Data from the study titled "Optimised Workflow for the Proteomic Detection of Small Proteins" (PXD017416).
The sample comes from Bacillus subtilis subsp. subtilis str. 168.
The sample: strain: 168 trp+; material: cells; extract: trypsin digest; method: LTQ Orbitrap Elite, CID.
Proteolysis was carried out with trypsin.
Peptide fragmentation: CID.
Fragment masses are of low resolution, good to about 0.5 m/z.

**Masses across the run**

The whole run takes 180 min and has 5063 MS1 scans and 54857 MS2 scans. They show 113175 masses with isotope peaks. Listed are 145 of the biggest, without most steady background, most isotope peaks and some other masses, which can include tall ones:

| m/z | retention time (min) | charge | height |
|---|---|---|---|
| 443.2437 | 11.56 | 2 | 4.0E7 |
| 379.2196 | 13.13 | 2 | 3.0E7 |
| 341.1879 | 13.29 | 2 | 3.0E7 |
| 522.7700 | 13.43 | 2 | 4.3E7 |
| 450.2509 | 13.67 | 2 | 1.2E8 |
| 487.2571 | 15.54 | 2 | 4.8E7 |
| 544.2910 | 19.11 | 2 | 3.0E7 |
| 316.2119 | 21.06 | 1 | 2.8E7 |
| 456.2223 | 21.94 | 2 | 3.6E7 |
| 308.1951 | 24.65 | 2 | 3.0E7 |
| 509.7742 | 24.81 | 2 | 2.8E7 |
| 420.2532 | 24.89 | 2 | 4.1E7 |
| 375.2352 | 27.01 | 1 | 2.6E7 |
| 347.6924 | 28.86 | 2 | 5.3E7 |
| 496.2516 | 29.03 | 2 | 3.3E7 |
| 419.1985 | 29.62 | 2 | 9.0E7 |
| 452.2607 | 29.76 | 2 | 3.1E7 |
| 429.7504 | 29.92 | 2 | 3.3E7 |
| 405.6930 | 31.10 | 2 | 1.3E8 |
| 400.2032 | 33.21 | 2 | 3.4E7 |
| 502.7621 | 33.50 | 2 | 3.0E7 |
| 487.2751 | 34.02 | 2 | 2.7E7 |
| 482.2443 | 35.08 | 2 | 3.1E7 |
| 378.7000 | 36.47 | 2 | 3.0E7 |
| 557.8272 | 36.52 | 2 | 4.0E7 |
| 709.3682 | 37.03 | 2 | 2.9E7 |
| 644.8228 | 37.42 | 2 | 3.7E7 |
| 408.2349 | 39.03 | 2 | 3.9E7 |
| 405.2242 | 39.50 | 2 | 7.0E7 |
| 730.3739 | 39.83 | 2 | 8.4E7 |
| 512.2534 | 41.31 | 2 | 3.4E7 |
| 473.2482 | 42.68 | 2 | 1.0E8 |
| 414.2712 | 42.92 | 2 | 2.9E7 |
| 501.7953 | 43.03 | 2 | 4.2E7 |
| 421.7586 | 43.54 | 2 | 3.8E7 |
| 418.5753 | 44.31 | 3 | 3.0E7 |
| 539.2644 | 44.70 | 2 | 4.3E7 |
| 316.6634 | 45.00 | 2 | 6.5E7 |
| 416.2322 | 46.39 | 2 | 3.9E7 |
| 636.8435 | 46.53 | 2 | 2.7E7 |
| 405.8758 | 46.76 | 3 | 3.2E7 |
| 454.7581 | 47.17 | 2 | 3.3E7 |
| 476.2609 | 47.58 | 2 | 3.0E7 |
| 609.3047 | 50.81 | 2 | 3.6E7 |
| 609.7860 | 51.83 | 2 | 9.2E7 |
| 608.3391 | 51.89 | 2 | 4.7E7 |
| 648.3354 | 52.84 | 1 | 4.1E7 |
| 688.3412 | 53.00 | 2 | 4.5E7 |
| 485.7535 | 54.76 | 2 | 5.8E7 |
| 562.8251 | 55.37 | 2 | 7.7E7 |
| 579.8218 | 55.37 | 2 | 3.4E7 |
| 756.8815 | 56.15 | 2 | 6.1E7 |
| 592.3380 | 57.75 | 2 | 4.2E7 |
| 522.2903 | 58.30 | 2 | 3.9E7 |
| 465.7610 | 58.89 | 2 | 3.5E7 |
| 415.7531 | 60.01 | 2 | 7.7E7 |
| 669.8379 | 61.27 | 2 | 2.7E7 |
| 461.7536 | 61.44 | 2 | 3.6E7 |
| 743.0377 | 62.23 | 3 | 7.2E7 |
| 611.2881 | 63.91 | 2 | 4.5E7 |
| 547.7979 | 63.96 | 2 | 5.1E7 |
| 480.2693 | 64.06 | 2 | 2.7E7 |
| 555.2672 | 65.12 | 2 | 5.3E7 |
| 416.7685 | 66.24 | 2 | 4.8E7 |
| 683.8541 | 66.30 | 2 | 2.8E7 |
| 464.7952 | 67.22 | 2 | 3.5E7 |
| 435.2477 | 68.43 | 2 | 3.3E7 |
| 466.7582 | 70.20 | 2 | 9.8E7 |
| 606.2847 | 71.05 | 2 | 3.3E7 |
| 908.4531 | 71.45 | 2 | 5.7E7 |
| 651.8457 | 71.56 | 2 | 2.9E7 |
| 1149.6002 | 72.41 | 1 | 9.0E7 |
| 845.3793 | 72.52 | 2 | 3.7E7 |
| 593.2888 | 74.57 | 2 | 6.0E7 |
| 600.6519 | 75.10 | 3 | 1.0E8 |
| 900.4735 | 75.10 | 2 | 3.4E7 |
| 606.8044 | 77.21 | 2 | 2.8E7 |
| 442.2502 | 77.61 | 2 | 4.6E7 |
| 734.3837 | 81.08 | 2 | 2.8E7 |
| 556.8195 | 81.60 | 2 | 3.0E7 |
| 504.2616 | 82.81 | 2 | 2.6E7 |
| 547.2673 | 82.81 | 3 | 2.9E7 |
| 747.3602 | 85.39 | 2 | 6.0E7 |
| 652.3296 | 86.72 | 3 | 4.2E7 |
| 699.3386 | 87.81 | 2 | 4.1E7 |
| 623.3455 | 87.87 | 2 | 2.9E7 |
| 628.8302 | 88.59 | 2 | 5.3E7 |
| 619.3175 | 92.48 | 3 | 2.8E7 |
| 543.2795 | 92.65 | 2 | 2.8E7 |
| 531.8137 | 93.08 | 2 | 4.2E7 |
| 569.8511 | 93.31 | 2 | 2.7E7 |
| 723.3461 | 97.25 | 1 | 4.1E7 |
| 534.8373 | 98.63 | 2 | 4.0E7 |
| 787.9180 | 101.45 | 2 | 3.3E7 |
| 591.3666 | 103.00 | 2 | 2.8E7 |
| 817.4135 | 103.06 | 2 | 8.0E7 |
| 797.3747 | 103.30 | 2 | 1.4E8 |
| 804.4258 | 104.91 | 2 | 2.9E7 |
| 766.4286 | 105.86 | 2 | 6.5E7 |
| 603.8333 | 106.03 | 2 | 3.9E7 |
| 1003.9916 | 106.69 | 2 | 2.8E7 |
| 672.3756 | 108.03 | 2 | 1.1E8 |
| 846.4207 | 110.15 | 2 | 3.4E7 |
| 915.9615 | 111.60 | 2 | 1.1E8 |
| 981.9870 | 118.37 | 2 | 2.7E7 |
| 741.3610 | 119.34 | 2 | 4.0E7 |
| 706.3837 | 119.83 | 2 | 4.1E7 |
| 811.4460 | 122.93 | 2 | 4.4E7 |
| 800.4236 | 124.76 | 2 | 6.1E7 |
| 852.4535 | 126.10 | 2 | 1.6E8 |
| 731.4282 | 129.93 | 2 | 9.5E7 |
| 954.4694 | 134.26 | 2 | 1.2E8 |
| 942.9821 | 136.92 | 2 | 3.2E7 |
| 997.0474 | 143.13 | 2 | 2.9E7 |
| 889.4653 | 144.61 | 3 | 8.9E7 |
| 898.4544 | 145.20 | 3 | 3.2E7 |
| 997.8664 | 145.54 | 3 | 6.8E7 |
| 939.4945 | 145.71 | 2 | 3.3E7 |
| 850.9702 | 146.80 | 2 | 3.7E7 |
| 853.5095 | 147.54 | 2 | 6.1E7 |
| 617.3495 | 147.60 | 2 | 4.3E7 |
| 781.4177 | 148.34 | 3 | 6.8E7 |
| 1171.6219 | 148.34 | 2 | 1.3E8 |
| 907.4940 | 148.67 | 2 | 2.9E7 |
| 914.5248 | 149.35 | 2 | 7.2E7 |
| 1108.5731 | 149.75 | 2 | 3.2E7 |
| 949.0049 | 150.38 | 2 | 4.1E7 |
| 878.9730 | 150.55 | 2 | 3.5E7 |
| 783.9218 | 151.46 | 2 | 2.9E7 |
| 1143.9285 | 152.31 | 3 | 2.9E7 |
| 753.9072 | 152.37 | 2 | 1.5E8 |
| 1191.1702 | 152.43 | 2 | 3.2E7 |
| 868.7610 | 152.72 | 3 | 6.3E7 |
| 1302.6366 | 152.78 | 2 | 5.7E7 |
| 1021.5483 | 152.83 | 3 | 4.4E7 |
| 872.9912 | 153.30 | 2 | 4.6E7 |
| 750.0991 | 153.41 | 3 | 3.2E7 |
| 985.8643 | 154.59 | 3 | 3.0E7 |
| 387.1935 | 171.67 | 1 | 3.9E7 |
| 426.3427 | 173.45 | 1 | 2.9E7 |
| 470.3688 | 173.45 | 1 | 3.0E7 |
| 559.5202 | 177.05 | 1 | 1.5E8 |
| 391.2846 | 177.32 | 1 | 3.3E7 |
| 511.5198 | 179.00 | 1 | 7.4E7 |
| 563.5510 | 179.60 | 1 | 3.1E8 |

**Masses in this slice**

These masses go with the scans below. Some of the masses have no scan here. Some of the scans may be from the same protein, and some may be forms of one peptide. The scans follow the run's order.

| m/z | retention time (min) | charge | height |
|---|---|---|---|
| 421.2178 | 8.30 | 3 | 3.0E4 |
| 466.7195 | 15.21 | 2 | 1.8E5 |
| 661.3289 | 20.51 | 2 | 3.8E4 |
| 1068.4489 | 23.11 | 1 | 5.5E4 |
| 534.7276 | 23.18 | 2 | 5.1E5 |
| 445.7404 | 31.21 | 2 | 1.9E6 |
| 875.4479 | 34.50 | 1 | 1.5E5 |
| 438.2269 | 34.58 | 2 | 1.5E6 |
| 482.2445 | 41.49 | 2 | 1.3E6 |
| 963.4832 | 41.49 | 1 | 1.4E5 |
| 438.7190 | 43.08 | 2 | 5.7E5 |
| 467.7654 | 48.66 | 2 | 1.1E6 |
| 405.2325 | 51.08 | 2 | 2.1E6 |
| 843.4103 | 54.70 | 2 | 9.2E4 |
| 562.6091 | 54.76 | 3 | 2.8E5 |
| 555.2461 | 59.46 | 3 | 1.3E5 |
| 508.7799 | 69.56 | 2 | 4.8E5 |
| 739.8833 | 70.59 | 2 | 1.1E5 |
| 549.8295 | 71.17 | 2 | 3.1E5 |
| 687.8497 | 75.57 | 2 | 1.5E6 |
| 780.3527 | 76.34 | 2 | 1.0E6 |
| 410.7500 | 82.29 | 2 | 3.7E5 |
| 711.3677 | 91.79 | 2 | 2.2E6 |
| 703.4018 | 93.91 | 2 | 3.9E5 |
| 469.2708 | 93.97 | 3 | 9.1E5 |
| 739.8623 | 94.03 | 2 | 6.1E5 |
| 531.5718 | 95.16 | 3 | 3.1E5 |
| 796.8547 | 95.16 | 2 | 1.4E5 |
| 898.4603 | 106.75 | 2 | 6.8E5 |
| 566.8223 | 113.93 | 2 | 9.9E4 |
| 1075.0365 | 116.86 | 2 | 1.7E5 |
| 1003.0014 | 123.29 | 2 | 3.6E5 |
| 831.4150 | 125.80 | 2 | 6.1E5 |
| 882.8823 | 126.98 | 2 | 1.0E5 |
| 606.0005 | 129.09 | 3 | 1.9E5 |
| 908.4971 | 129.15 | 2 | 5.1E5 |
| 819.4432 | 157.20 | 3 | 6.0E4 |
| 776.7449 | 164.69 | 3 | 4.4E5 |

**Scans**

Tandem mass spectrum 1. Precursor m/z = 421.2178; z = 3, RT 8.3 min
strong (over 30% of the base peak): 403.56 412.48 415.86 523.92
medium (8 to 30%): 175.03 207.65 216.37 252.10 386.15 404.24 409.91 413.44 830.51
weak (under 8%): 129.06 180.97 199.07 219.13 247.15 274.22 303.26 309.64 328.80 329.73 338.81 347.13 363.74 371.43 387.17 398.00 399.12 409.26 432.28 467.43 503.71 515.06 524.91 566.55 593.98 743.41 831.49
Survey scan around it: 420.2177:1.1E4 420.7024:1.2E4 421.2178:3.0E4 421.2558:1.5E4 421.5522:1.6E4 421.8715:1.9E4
Identified fragments:
y1: 175.03
y2: 303.26
y3: 432.28
y4(2+): 274.22
y5(2+): 338.81
y6(2+): 403.56
y7(2+): 467.43
y8(2+): 523.92
b7: 830.51
b7(2+): 415.86
b2-17: 199.07
b2 or y3(2+): 216.37
b7+i: 831.49
Candidate peptides:
1) SQLKEEDEKR 0.99
Source protein: Uncharacterized protein YqkE (yqkE, P54568)

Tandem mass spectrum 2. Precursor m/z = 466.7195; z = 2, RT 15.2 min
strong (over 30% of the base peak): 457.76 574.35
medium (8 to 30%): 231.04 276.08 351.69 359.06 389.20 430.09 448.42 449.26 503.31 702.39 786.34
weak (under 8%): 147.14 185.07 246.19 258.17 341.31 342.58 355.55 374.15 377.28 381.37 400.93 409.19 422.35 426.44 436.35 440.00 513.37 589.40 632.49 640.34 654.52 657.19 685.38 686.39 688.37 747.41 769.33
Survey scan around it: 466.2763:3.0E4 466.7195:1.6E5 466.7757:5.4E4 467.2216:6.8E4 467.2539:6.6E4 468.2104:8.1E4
Identified fragments:
y1: 147.14
y2: 276.08
y3: 389.20
y4: 503.31
y5: 574.35
y6: 702.39
y6(2+): 351.69
y7(2+): 409.19
b2: 231.04
b3: 359.06
b4: 430.09
b6: 657.19
b7: 786.34
y2-18: 258.17
y6-17: 685.38
b6-17: 640.34
b7-17: 769.33
prec-18(2+): 457.76
Candidate peptides:
1) DDQANIEK 0.99
Source protein: dITP/XTP pyrophosphatase (ysnA, P94558)

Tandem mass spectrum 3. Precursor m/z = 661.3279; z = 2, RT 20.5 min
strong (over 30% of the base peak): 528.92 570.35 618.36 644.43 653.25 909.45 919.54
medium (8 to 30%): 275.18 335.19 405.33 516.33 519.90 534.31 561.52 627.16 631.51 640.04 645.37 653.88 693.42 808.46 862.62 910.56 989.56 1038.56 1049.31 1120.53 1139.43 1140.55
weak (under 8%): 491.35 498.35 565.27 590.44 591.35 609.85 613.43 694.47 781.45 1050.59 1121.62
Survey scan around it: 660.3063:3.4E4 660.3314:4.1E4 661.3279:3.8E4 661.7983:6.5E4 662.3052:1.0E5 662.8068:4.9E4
Identified fragments: no assignments
Candidate peptides: unidentified

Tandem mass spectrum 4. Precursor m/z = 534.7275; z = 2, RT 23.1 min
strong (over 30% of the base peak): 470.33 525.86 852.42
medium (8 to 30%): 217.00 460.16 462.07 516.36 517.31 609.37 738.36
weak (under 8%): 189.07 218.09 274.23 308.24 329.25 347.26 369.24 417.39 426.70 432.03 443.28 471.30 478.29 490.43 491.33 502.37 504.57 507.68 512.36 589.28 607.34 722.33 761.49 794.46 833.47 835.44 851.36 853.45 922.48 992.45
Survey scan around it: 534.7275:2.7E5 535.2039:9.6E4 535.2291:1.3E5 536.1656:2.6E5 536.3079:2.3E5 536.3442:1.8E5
Identified fragments:
y3: 347.26
y4: 462.07
y5: 609.37
y6: 738.36
y7: 852.42
y7(2+): 426.70
y8(2+): 491.33
b2: 217.00
b4: 460.16
b5: 607.34
b6: 722.33
b7: 851.36
b8: 922.48
y3-18: 329.25
y7-17: 835.44
b4-17: 443.28
b5-18: 589.28
b7-18: 833.47
a2: 189.07
prec-18(2+): 525.86
y7+i: 853.45
Candidate peptides:
1) SENEFDEAK 0.99
Source protein: C4-dicarboxylate transport protein (dctA, P96603)

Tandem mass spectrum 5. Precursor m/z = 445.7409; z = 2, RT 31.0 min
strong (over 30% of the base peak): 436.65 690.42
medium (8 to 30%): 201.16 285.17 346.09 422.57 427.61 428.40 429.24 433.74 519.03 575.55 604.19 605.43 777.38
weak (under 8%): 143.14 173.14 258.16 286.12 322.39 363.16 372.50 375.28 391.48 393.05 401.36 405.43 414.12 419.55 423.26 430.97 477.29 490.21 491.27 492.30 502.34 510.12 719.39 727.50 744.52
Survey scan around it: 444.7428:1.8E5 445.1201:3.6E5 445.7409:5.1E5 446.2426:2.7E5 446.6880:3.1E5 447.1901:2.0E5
Identified fragments:
y4: 502.34
y6: 690.42
y6(2+): 346.09
y7: 777.38
b2: 201.16
b7: 744.52
b7-17: 727.50
a2: 173.14
prec-18(2+): 436.65
Candidate peptides:
1) ISGMNLQK 0.70
Source protein: Uncharacterized membrane protein YmfM (ymfM, O31771), if the peptide is right

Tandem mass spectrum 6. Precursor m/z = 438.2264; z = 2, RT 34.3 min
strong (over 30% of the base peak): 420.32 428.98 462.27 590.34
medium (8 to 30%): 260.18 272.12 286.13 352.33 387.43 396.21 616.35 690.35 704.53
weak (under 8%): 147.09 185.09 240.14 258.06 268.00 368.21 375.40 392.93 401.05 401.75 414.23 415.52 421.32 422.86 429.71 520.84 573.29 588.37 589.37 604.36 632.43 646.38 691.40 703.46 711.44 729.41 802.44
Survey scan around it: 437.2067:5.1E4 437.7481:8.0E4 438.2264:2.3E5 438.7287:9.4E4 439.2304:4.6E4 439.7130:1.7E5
Identified fragments:
y1: 147.09
y2: 260.18
y3: 375.40
y4: 462.27
y5: 590.34
y6: 703.46
y6(2+): 352.33
b3: 286.13
b4: 414.23
b6: 616.35
b7: 729.41
y5-17: 573.29
b4-18: 396.21
b7-18: 711.44
a6: 588.37
prec-18(2+): 428.98
Candidate peptides:
1) DGLQSDIK 0.99
Source protein: Uncharacterized protein YqkE (yqkE, P54568)

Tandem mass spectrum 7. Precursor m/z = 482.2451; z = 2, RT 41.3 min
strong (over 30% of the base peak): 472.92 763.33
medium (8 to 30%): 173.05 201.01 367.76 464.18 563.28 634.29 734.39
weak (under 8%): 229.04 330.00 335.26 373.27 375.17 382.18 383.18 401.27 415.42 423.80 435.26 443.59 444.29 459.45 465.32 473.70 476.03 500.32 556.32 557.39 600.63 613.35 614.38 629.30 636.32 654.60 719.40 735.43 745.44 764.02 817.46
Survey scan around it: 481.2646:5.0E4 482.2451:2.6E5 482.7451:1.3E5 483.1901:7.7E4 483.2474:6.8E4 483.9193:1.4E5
Identified fragments:
y3: 335.26
y4: 464.18
y5: 563.28
y6: 634.29
y7: 763.33
y7(2+): 382.18
b2: 201.01
b4: 401.27
b5: 500.32
b6: 629.30
b8: 817.46
y7-18: 745.44
a2: 173.05
prec-18(2+): 472.92
y4+i: 465.32
Candidate peptides:
1) SIEAVEGMK 0.99
Source protein: C4-dicarboxylate transport protein (dctA, P96603)

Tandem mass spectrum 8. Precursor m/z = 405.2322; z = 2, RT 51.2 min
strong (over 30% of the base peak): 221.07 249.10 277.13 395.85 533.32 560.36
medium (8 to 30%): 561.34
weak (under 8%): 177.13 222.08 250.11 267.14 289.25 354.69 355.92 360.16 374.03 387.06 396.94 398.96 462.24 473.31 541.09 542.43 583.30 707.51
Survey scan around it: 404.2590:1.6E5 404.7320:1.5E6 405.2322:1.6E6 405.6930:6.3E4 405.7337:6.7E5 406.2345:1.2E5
Identified fragments: no assignments
Candidate peptides: unidentified

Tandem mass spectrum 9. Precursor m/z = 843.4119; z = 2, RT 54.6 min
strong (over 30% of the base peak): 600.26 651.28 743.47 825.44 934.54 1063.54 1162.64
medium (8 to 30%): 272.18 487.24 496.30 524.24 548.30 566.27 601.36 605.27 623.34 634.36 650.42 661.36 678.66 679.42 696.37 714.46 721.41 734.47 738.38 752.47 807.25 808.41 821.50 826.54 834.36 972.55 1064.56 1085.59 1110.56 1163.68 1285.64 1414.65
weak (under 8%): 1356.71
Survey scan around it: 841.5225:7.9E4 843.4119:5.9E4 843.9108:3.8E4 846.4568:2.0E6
Identified fragments:
y2: 272.18
y5: 601.36
y6: 714.46
y8: 934.54
y9: 1063.54
y10: 1162.64
y11(2+): 650.42
y12: 1356.71
y13(2+): 743.47
b5: 524.24
b6: 623.34
b7: 752.47
b9: 972.55
b10: 1085.59
b12: 1285.64
b13: 1414.65
y6-18: 696.37
b6-18: 605.27
a5: 496.30
b7-18 or y13-18(2+): 734.47
prec-18(2+): 834.36
y9+i: 1064.56
y10+i: 1163.68
Candidate peptides:
1) TVEGHVEGYIAEEPR 0.99
Source protein: dITP/XTP pyrophosphatase (ysnA, P94558)

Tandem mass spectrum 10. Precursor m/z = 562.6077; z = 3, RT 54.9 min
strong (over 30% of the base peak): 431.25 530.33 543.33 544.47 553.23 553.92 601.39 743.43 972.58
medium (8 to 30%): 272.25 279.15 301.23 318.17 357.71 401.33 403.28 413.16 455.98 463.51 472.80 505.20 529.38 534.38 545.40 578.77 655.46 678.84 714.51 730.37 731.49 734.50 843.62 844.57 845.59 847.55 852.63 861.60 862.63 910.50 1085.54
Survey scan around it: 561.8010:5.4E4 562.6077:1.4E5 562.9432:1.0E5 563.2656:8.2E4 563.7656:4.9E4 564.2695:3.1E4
Same neutral mass as scan 9, at another charge and at about the same time. Recurring here: that scan's b9, b10, y2, y5, y6 and y13(2+).
Identified fragments:
y2: 272.25
y3: 401.33
y4: 530.33
y5: 601.39
y5(2+): 301.23
y6: 714.51
y12(2+): 678.84
y13(2+): 743.43
b9: 972.58
b10: 1085.54
b10(2+): 543.33
b11(2+): 578.77
b10-18(2+): 534.38
y13-18(2+) or b7-18: 734.50
Candidate peptides:
1) TVEGHVEGYIAEEPR 0.99
Source protein: dITP/XTP pyrophosphatase (ysnA, P94558)

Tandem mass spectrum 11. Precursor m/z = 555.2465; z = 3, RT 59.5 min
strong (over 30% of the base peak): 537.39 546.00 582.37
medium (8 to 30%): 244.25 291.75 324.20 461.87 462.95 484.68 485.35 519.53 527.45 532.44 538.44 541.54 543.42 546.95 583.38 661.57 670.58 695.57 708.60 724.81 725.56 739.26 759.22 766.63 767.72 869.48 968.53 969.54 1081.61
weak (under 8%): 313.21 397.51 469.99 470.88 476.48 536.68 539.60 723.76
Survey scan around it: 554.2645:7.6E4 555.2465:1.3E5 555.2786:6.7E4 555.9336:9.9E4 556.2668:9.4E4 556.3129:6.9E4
Identified fragments: no assignments
Candidate peptides: unassigned

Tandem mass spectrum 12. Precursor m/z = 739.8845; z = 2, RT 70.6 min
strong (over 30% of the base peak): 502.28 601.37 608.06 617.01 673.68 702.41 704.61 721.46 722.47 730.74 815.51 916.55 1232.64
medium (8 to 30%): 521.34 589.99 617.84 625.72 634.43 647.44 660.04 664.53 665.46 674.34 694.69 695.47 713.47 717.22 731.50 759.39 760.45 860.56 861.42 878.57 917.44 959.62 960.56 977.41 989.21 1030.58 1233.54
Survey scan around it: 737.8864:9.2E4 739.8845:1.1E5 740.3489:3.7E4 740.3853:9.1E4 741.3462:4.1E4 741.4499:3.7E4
Identified fragments:
y4: 502.28
y5: 601.37
y6: 702.41
y7: 815.51
y8: 916.55
y9: 1030.58
y11: 1232.64
y11(2+): 617.01
b8: 878.57
b9: 977.41
b7-18: 759.39
prec-18(2+): 730.74
y8+i: 917.44
y11+i: 1233.54
Candidate peptides:
1) FVSDNTLTVNVNR 0.99
Source protein: Sensory transduction protein BceR (bceR, O34951)

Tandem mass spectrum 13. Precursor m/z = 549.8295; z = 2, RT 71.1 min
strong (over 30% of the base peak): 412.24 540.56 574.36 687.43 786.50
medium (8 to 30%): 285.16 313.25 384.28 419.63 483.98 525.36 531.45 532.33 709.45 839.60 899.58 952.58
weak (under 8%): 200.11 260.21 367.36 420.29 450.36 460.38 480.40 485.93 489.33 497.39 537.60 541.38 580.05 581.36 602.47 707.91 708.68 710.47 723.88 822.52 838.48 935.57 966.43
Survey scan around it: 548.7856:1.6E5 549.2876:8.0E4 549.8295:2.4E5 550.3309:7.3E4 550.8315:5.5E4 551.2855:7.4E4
Identified fragments:
y5: 687.43
y6: 786.50
y7: 899.58
y7(2+): 450.36
b2: 200.11
b3: 313.25
b4: 412.24
b5-17: 581.36
a3: 285.16
a4: 384.28
prec-18(2+): 540.56
Candidate peptides:
1) AQIVWIGRR 0.40
Source protein: Polyketide synthase PksN (pksN, O31782), if the peptide is right

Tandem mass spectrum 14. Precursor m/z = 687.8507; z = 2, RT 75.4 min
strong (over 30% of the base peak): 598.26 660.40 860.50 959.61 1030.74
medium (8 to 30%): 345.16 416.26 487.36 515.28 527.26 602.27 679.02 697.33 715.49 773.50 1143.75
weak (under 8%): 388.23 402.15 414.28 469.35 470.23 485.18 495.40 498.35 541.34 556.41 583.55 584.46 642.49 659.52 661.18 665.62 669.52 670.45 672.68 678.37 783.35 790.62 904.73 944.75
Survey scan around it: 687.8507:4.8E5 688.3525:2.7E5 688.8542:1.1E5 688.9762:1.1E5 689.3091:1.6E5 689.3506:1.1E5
Identified fragments:
y6: 660.40
y7: 773.50
y8: 860.50
y9: 959.61
y10: 1030.74
y11: 1143.75
b3: 345.16
b4: 416.26
b5: 515.28
b6: 602.27
b7: 715.49
y6-18: 642.49
b5-17: 498.35
b6-18: 584.46
b7-18: 697.33
a4: 388.23
a5: 487.36
prec-18(2+): 679.02
Candidate peptides:
1) C[+57.0215]ALAVSIPGEETK 0.99
Source protein: dITP/XTP pyrophosphatase (ysnA, P94558)

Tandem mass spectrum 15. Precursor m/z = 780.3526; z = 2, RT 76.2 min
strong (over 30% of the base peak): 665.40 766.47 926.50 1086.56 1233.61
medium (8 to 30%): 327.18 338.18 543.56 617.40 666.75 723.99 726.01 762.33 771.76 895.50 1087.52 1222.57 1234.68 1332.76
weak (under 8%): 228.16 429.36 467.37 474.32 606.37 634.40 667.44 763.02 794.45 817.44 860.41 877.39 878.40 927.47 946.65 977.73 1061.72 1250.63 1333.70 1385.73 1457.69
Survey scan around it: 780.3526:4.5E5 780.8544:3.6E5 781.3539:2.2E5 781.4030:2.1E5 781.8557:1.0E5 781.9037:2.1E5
Identified fragments:
y2: 338.18
y3: 467.37
y5: 665.40
y6: 766.47
y7: 926.50
y8: 1086.56
y9: 1233.61
y10: 1332.76
y10(2+): 666.75
y11(2+): 723.99
b2: 228.16
b3: 327.18
b4: 474.32
b5: 634.40
b6: 794.45
b7: 895.50
b10: 1222.57
b11: 1385.73
b5-17: 617.40
b7-18: 877.39
b7-17: 878.40
a5: 606.37
prec-18(2+): 771.76
y7+i: 927.47
y8+i: 1087.52
y9+i: 1234.68
y10+i: 1333.70
Candidate peptides:
1) INVFC[+57.0215]C[+57.0215]TPTEYR 0.99
Source protein: Uncharacterized acyl--CoA ligase YtcI (ytcI, C0SPB0)

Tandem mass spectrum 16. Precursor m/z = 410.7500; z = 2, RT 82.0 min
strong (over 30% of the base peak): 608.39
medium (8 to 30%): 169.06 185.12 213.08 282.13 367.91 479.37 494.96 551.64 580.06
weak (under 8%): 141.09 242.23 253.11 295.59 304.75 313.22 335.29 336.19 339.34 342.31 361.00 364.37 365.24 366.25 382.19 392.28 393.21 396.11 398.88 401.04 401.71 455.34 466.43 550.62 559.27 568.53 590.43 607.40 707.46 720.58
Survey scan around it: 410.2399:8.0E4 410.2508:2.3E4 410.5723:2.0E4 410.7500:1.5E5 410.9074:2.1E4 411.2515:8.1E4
Identified fragments:
y2: 253.11
y3: 366.25
y4: 479.37
y5: 608.39
y6: 707.46
b2: 213.08
b3: 342.31
b4: 455.34
b5: 568.53
y5-18: 590.43
a2: 185.12
Candidate peptides:
1) LVELLPH 0.99
Source protein: Putative carbonic anhydrase YtiB (ytiB, O34872)

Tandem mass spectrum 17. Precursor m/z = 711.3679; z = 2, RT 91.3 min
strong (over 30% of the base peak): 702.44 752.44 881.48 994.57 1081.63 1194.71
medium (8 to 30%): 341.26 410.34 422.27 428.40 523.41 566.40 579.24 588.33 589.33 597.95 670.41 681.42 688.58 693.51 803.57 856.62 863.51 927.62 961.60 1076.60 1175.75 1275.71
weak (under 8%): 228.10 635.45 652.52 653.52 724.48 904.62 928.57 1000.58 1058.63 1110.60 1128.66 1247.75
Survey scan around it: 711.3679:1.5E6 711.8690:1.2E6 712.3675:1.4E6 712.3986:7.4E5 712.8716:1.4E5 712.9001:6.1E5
Identified fragments:
y3: 422.27
y5: 566.40
y6: 681.42
y7: 752.44
y8: 881.48
y9: 994.57
y10: 1081.63
y11: 1194.71
y11(2+): 597.95
b2: 228.10
b3: 341.26
b4: 428.40
b6: 670.41
b8: 856.62
b10: 1000.58
b11: 1128.66
b12: 1275.71
y8-18: 863.51
b4-18: 410.34
b5-18: 523.41
b6-18: 652.52
b6-17: 653.52
b7-17: 724.48
b11-18: 1110.60
a12: 1247.75
prec-18(2+): 702.44
Candidate peptides:
1) NLLSIEADGSQFK 0.99
Source protein: Uncharacterized acyl--CoA ligase YtcI (ytcI, C0SPB0)

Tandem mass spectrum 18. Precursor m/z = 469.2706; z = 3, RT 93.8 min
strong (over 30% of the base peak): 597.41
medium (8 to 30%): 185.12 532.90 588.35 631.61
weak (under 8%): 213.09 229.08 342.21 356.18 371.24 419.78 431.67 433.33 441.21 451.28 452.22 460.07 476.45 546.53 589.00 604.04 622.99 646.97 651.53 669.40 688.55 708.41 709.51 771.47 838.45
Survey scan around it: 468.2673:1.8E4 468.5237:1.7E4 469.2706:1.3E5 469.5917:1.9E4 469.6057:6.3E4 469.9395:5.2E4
Identified fragments:
y5: 604.04
y6(2+): 371.24
y7: 838.45
y7(2+): 419.78
y9(2+): 532.90
y10(2+): 597.41
y11(2+): 646.97
b2: 213.09
y10-18(2+): 588.35
a2: 185.12
Candidate peptides:
1) LVELLPHAMNLR 0.99
Source protein: Putative carbonic anhydrase YtiB (ytiB, O34872)

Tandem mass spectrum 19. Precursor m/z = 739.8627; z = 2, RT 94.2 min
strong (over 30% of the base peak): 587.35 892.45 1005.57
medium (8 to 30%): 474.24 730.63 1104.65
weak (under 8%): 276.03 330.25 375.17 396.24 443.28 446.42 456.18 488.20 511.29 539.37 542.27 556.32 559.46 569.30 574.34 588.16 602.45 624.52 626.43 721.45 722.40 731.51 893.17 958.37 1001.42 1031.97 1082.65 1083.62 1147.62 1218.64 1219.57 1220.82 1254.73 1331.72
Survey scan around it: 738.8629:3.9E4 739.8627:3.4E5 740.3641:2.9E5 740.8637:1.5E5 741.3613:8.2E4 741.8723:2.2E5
Identified fragments:
y7: 892.45
y8: 1005.57
y9: 1104.65
y10(2+): 602.45
b3: 276.03
b4: 375.17
b5: 474.24
b6: 587.35
b5-18: 456.18
b6-18: 569.30
prec-18(2+): 730.63
b6+i: 588.16
Candidate peptides:
1) SGMVVIPC[+57.0215]SEMLR 0.90
Source protein: Uncharacterized acyl--CoA ligase YtcI (ytcI, C0SPB0)

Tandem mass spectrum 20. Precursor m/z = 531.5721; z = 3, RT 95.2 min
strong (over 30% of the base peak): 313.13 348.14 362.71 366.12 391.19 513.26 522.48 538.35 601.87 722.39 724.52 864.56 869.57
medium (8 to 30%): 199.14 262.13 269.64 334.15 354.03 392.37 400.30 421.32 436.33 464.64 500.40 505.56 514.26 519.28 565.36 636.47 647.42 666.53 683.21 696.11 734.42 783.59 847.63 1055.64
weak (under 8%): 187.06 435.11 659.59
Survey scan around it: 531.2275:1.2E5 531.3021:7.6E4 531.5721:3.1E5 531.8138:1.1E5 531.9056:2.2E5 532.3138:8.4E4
Identified fragments:
y2: 262.13
y3: 391.19
y4: 538.35
y4(2+): 269.64
y5: 724.52
y5(2+): 362.71
y6(2+): 436.33
b3(2+): 187.06
b6: 722.39
b7: 869.57
b7(2+): 435.11
b8: 1055.64
b9(2+): 601.87
b8-18(2+): 519.28
b10(2+) or y10-18(2+): 666.53
Candidate peptides:
1) KDEEGYFWFESR 0.99
Source protein: Uncharacterized acyl--CoA ligase YtcI (ytcI, C0SPB0)

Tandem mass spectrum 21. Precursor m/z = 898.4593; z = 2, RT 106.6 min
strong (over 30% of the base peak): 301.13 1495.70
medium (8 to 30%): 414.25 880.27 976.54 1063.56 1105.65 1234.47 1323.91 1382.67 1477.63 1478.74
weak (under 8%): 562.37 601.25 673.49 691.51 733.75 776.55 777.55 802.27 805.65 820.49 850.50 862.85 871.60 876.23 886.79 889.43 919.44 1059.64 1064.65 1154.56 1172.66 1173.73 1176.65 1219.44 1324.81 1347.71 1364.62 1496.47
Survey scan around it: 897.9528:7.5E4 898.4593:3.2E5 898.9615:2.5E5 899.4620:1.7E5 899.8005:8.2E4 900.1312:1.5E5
Identified fragments:
y3: 301.13
y4: 414.25
y7: 805.65
y8: 919.44
y9: 976.54
y10: 1105.65
y11: 1234.47
y12: 1347.71
b5: 562.37
b6: 691.51
b7: 820.49
b10: 1154.56
b12: 1382.67
b13: 1495.70
b6-18: 673.49
b7-18: 802.27
b12-18: 1364.62
b13-18: 1477.63
prec-18(2+): 889.43
Candidate peptides:
1) YLTALEEGNYDIIPGK 0.99
Source protein: Uncharacterized membrane protein YmfM (ymfM, O31771)

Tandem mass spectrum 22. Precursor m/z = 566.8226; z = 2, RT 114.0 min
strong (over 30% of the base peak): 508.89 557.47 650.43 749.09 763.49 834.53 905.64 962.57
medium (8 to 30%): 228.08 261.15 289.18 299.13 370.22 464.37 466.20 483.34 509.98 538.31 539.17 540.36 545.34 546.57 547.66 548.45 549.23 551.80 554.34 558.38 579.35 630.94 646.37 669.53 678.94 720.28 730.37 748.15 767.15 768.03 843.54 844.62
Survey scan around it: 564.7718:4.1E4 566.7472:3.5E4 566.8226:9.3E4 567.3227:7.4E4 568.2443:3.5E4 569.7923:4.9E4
Identified fragments:
y4: 464.37
y5: 579.35
y6: 650.43
y7: 763.49
y8: 834.53
y9: 905.64
y10: 962.57
b2: 228.08
b3: 299.13
b4: 370.22
b5: 483.34
b6: 554.34
b7: 669.53
prec-18(2+): 557.47
Candidate peptides:
1) [+57.0215]-IGAALADLGFK 0.65
Source protein: Uncharacterized acyl--CoA ligase YtcI (ytcI, C0SPB0), if the peptide is right

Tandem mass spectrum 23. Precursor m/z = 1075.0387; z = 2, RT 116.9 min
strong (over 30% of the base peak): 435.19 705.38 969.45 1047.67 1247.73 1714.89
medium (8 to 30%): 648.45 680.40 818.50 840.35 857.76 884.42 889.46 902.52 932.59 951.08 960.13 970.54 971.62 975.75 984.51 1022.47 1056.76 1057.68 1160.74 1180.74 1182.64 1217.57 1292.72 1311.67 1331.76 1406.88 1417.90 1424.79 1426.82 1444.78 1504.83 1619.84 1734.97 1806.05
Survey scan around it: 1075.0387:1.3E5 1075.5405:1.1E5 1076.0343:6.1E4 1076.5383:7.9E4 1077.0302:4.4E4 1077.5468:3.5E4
Identified fragments:
y4: 435.19
y6: 648.45
y7: 705.38
y8: 818.50
y9: 932.59
y10: 1047.67
y11: 1160.74
y12: 1247.73
y14: 1417.90
y15: 1504.83
y16: 1619.84
y17: 1734.97
y18: 1806.05
y19(2+): 960.13
b9: 902.52
b12: 1217.57
b13: 1331.76
b14: 1444.78
b17: 1714.89
y19-18(2+): 951.08
b9-18: 884.42
b14-18: 1426.82
Candidate peptides:
1) MVIADDSGLSIDNLGGRPGVY 0.99
Source protein: dITP/XTP pyrophosphatase (ysnA, P94558)

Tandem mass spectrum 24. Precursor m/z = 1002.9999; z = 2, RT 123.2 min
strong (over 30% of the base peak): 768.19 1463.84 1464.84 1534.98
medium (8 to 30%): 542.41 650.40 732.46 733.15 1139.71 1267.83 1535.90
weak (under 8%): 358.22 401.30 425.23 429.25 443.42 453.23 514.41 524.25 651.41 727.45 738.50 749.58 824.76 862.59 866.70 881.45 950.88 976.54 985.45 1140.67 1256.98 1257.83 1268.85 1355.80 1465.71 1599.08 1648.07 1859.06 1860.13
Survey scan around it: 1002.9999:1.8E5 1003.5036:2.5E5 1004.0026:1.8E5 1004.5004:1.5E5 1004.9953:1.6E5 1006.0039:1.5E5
Identified fragments:
y5: 650.40
y6: 749.58
y7: 862.59
y8: 976.54
y9: 1139.71
y10: 1267.83
y12: 1463.84
y13: 1534.98
y13(2+): 768.19
y14: 1648.07
y14(2+): 824.76
b3: 358.22
b5: 542.41
b7: 738.50
b8: 866.70
b12: 1355.80
b14: 1599.08
b4-18: 453.23
b5-18: 524.25
a4: 443.42
a5: 514.41
y6-17 or y12(2+): 732.46
y5+i: 651.41
y9+i: 1140.67
y10+i: 1268.85
y12+i: 1464.84
y13+i: 1535.90
Candidate peptides:
1) EDLIAPVQYNLVNEMEK 0.99
Source protein: Uncharacterized acyl--CoA ligase YtcI (ytcI, C0SPB0)

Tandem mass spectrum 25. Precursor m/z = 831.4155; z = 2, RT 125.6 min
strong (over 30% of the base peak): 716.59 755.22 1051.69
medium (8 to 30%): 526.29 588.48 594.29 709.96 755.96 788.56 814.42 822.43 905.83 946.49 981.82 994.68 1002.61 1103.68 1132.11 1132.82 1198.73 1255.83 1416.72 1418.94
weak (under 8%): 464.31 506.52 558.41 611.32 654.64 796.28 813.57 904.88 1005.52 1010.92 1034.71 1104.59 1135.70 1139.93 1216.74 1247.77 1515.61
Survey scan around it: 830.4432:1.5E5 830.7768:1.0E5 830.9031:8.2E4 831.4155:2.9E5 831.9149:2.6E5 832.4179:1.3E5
Identified fragments:
y4: 506.52
y6: 716.59
y8: 994.68
y9: 1051.69
y9(2+): 526.29
y10: 1198.73
y11: 1255.83
y12: 1418.94
y12(2+): 709.96
b4: 464.31
b5: 611.32
b8: 946.49
b12: 1416.72
y9-17: 1034.71
b5-17: 594.29
prec-18(2+): 822.43
Candidate peptides:
1) [+57.0215]-GEYGFGYDPIFIVK 0.55
2) GE[+57.0215]YGFGYDPIFIVK 0.10
Positional isomers that this scan does not fully resolve.
Source protein: dITP/XTP pyrophosphatase (ysnA, P94558), if the peptide is right

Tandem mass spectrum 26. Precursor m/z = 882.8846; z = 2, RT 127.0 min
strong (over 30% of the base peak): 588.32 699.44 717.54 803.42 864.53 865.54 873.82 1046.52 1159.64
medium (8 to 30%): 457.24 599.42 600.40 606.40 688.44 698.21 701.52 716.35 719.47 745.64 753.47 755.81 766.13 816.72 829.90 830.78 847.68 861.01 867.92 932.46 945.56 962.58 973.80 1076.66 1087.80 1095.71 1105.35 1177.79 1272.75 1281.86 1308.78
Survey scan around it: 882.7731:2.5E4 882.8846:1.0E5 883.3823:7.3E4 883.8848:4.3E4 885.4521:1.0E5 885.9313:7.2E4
Identified fragments:
y3: 457.24
y4: 588.32
y5: 716.35
y6: 803.42
y7: 932.46
y8: 1046.52
y9: 1159.64
y10: 1272.75
y12(2+): 766.13
b5: 606.40
b6: 719.47
b8: 962.58
b10: 1177.79
b11: 1308.78
b8-17: 945.56
b6-18 or y11(2+): 701.52
prec-18(2+): 873.82
Candidate peptides:
1) SFEELLNESQMDWH 0.99
Source protein: Uncharacterized protein YqkE (yqkE, P54568)

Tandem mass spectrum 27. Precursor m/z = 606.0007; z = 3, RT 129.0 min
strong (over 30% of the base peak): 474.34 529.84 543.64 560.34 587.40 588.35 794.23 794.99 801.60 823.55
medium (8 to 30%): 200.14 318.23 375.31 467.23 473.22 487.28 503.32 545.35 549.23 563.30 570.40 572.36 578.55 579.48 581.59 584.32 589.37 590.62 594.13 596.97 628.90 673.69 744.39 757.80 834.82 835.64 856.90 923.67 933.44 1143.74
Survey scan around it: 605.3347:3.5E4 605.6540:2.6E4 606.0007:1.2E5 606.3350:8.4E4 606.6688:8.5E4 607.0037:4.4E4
Identified fragments:
y4: 503.32
y5: 560.34
y6: 673.69
y7: 744.39
y16(2+): 823.55
b6: 581.59
b12: 1143.74
b12(2+): 572.36
b13(2+): 628.90
b17(2+): 835.64
b6-18 or b12-18(2+): 563.30
Candidate peptides:
1) VAPSILSADFAALGNEIK 0.90
Source protein: Ribulose-phosphate 3-epimerase (rpe, O34557)

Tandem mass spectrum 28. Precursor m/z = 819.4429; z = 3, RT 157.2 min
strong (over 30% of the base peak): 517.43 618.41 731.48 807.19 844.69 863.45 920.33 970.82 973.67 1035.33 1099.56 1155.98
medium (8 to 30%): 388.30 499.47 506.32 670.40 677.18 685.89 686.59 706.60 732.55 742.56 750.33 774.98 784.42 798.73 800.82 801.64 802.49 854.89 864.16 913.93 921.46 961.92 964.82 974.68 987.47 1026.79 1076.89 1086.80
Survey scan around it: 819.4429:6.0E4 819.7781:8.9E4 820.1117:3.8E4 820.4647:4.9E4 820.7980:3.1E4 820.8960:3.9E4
Identified fragments:
y3: 388.30
y4: 517.43
y5: 618.41
y6: 731.48
y7: 844.69
y8: 973.67
y9: 1086.80
y16(2+): 913.93
y17(2+): 964.82
b9: 987.47
b13(2+): 685.89
b14(2+): 742.56
b15(2+): 807.19
b16(2+): 863.45
b17(2+): 920.33
b18(2+): 970.82
b19(2+): 1035.33
b20(2+): 1099.56
b21(2+): 1155.98
y4-18: 499.47
b13-18(2+): 677.18
y6+i: 732.55
y8+i: 974.68
Candidate peptides:
1) KDGEVTDEILQAALEIITEQLK 0.99
Source protein: Uncharacterized HTH-type transcriptional regulator YqaE (yqaE, P45902)

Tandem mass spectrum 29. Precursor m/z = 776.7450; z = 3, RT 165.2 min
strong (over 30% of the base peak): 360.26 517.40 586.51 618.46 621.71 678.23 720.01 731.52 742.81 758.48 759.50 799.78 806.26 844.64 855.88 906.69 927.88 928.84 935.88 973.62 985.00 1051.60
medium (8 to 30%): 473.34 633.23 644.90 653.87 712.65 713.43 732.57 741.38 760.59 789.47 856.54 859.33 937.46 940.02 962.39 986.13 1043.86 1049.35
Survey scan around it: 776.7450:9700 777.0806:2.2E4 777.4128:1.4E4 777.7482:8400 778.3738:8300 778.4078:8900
Compared with scan 28, the neutral mass is about 128.09 Da lighter. Recurring here: scan 28's y4, y5, y6, y7 and y8. Shifted by that mass, divided by the ion's charge: scan 28's b9 to 859.33 (b8 here), b13(2+) to 621.71 (b12(2+) here), b15(2+) to 742.81 (b14(2+) here), b16(2+) to 799.78 (b15(2+) here), b17(2+) to 855.88 (b16(2+) here).
Identified fragments:
y4: 517.40
y5: 618.46
y6: 731.52
y7: 844.64
y8: 973.62
b8: 859.33
b11(2+): 586.51
b12(2+): 621.71
b14(2+): 742.81
b15(2+): 799.78
b16(2+): 855.88
b17(2+): 906.69
y6-18: 713.43
y6+i: 732.57
Candidate peptides:
1) DGEVTDEILQAALEIITEQLK 0.90
Source protein: Uncharacterized HTH-type transcriptional regulator YqaE (yqaE, P45902)

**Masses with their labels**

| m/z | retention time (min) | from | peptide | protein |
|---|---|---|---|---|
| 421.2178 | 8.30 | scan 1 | SQLKEEDEKR | yqkE |
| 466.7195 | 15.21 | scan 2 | DDQANIEK | ysnA |
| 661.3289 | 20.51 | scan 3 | unassigned | - |
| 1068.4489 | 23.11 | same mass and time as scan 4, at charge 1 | SENEFDEAK | dctA |
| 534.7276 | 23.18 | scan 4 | SENEFDEAK | dctA |
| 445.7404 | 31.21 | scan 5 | ISGMNLQK (uncertain) | ymfM, if the peptide is right |
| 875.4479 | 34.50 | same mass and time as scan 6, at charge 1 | DGLQSDIK | yqkE |
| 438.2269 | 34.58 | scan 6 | DGLQSDIK | yqkE |
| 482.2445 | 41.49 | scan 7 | SIEAVEGMK | dctA |
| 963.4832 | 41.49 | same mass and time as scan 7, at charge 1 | SIEAVEGMK | dctA |
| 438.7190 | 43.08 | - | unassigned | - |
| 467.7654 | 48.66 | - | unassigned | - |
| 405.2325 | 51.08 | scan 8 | unassigned | - |
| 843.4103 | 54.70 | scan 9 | TVEGHVEGYIAEEPR | ysnA |
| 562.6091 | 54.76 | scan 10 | TVEGHVEGYIAEEPR | ysnA |
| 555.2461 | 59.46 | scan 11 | unassigned | - |
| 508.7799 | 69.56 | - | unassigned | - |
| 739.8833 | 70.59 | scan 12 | FVSDNTLTVNVNR | bceR |
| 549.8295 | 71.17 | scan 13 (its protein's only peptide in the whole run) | AQIVWIGRR (only a guess) | pksN, if the peptide is right (rests on one peptide) |
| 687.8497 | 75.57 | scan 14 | C[+57.0215]ALAVSIPGEETK | ysnA |
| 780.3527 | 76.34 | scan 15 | INVFC[+57.0215]C[+57.0215]TPTEYR | ytcI |
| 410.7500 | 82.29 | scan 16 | LVELLPH | ytiB |
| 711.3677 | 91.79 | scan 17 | NLLSIEADGSQFK | ytcI |
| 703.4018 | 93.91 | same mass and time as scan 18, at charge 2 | LVELLPHAMNLR | ytiB |
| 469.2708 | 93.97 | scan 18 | LVELLPHAMNLR | ytiB |
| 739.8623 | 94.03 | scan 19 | SGMVVIPC[+57.0215]SEMLR | ytcI |
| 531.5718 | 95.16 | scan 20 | KDEEGYFWFESR | ytcI |
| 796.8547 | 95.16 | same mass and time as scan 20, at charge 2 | KDEEGYFWFESR | ytcI |
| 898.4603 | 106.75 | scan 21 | YLTALEEGNYDIIPGK | ymfM |
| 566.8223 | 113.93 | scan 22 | [+57.0215]-IGAALADLGFK (uncertain) | ytcI, if the peptide is right |
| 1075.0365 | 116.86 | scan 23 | MVIADDSGLSIDNLGGRPGVY | ysnA |
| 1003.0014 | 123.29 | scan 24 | EDLIAPVQYNLVNEMEK | ytcI |
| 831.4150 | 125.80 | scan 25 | [+57.0215]-GEYGFGYDPIFIVK (uncertain) | ysnA, if the peptide is right |
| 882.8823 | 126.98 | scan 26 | SFEELLNESQMDWH | yqkE |
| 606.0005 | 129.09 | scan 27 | VAPSILSADFAALGNEIK | rpe |
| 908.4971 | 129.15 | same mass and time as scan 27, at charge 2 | VAPSILSADFAALGNEIK | rpe |
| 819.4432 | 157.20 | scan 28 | KDGEVTDEILQAALEIITEQLK | yqaE |
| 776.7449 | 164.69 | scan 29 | DGEVTDEILQAALEIITEQLK | yqaE |

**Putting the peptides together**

- Scans 1, 6 and 26: 3 peptides of Uncharacterized protein YqkE (yqkE, P54568). These scans cover residues 14-21, 29-38 and 58-71 of its 74 residues.
- Scans 2, 9, 10, 14 and 23: 4 peptides of dITP/XTP pyrophosphatase (ysnA, P94558). These scans cover residues 68-88, 98-105 and 124-151 of its 198 residues. Scan 25 may belong here too.
- Scans 4 and 7: 2 peptides of C4-dicarboxylate transport protein (dctA, P96603). These scans cover residues 398-415 of its 421 residues.
- Scans 15, 17, 19, 20 and 24: 5 peptides of Uncharacterized acyl--CoA ligase YtcI (ytcI, C0SPB0). These scans cover residues 5-21, 90-102, 151-163, 262-273 and 405-416 of its 529 residues. Scan 22 may belong here too.
- Scans 16 and 18: 2 peptides of Putative carbonic anhydrase YtiB (ytiB, O34872). These scans cover residues 43-54 of its 187 residues.
- Scans 28 and 29: 2 peptides of Uncharacterized HTH-type transcriptional regulator YqaE (yqaE, P45902). These scans cover residues 88-109 of its 116 residues.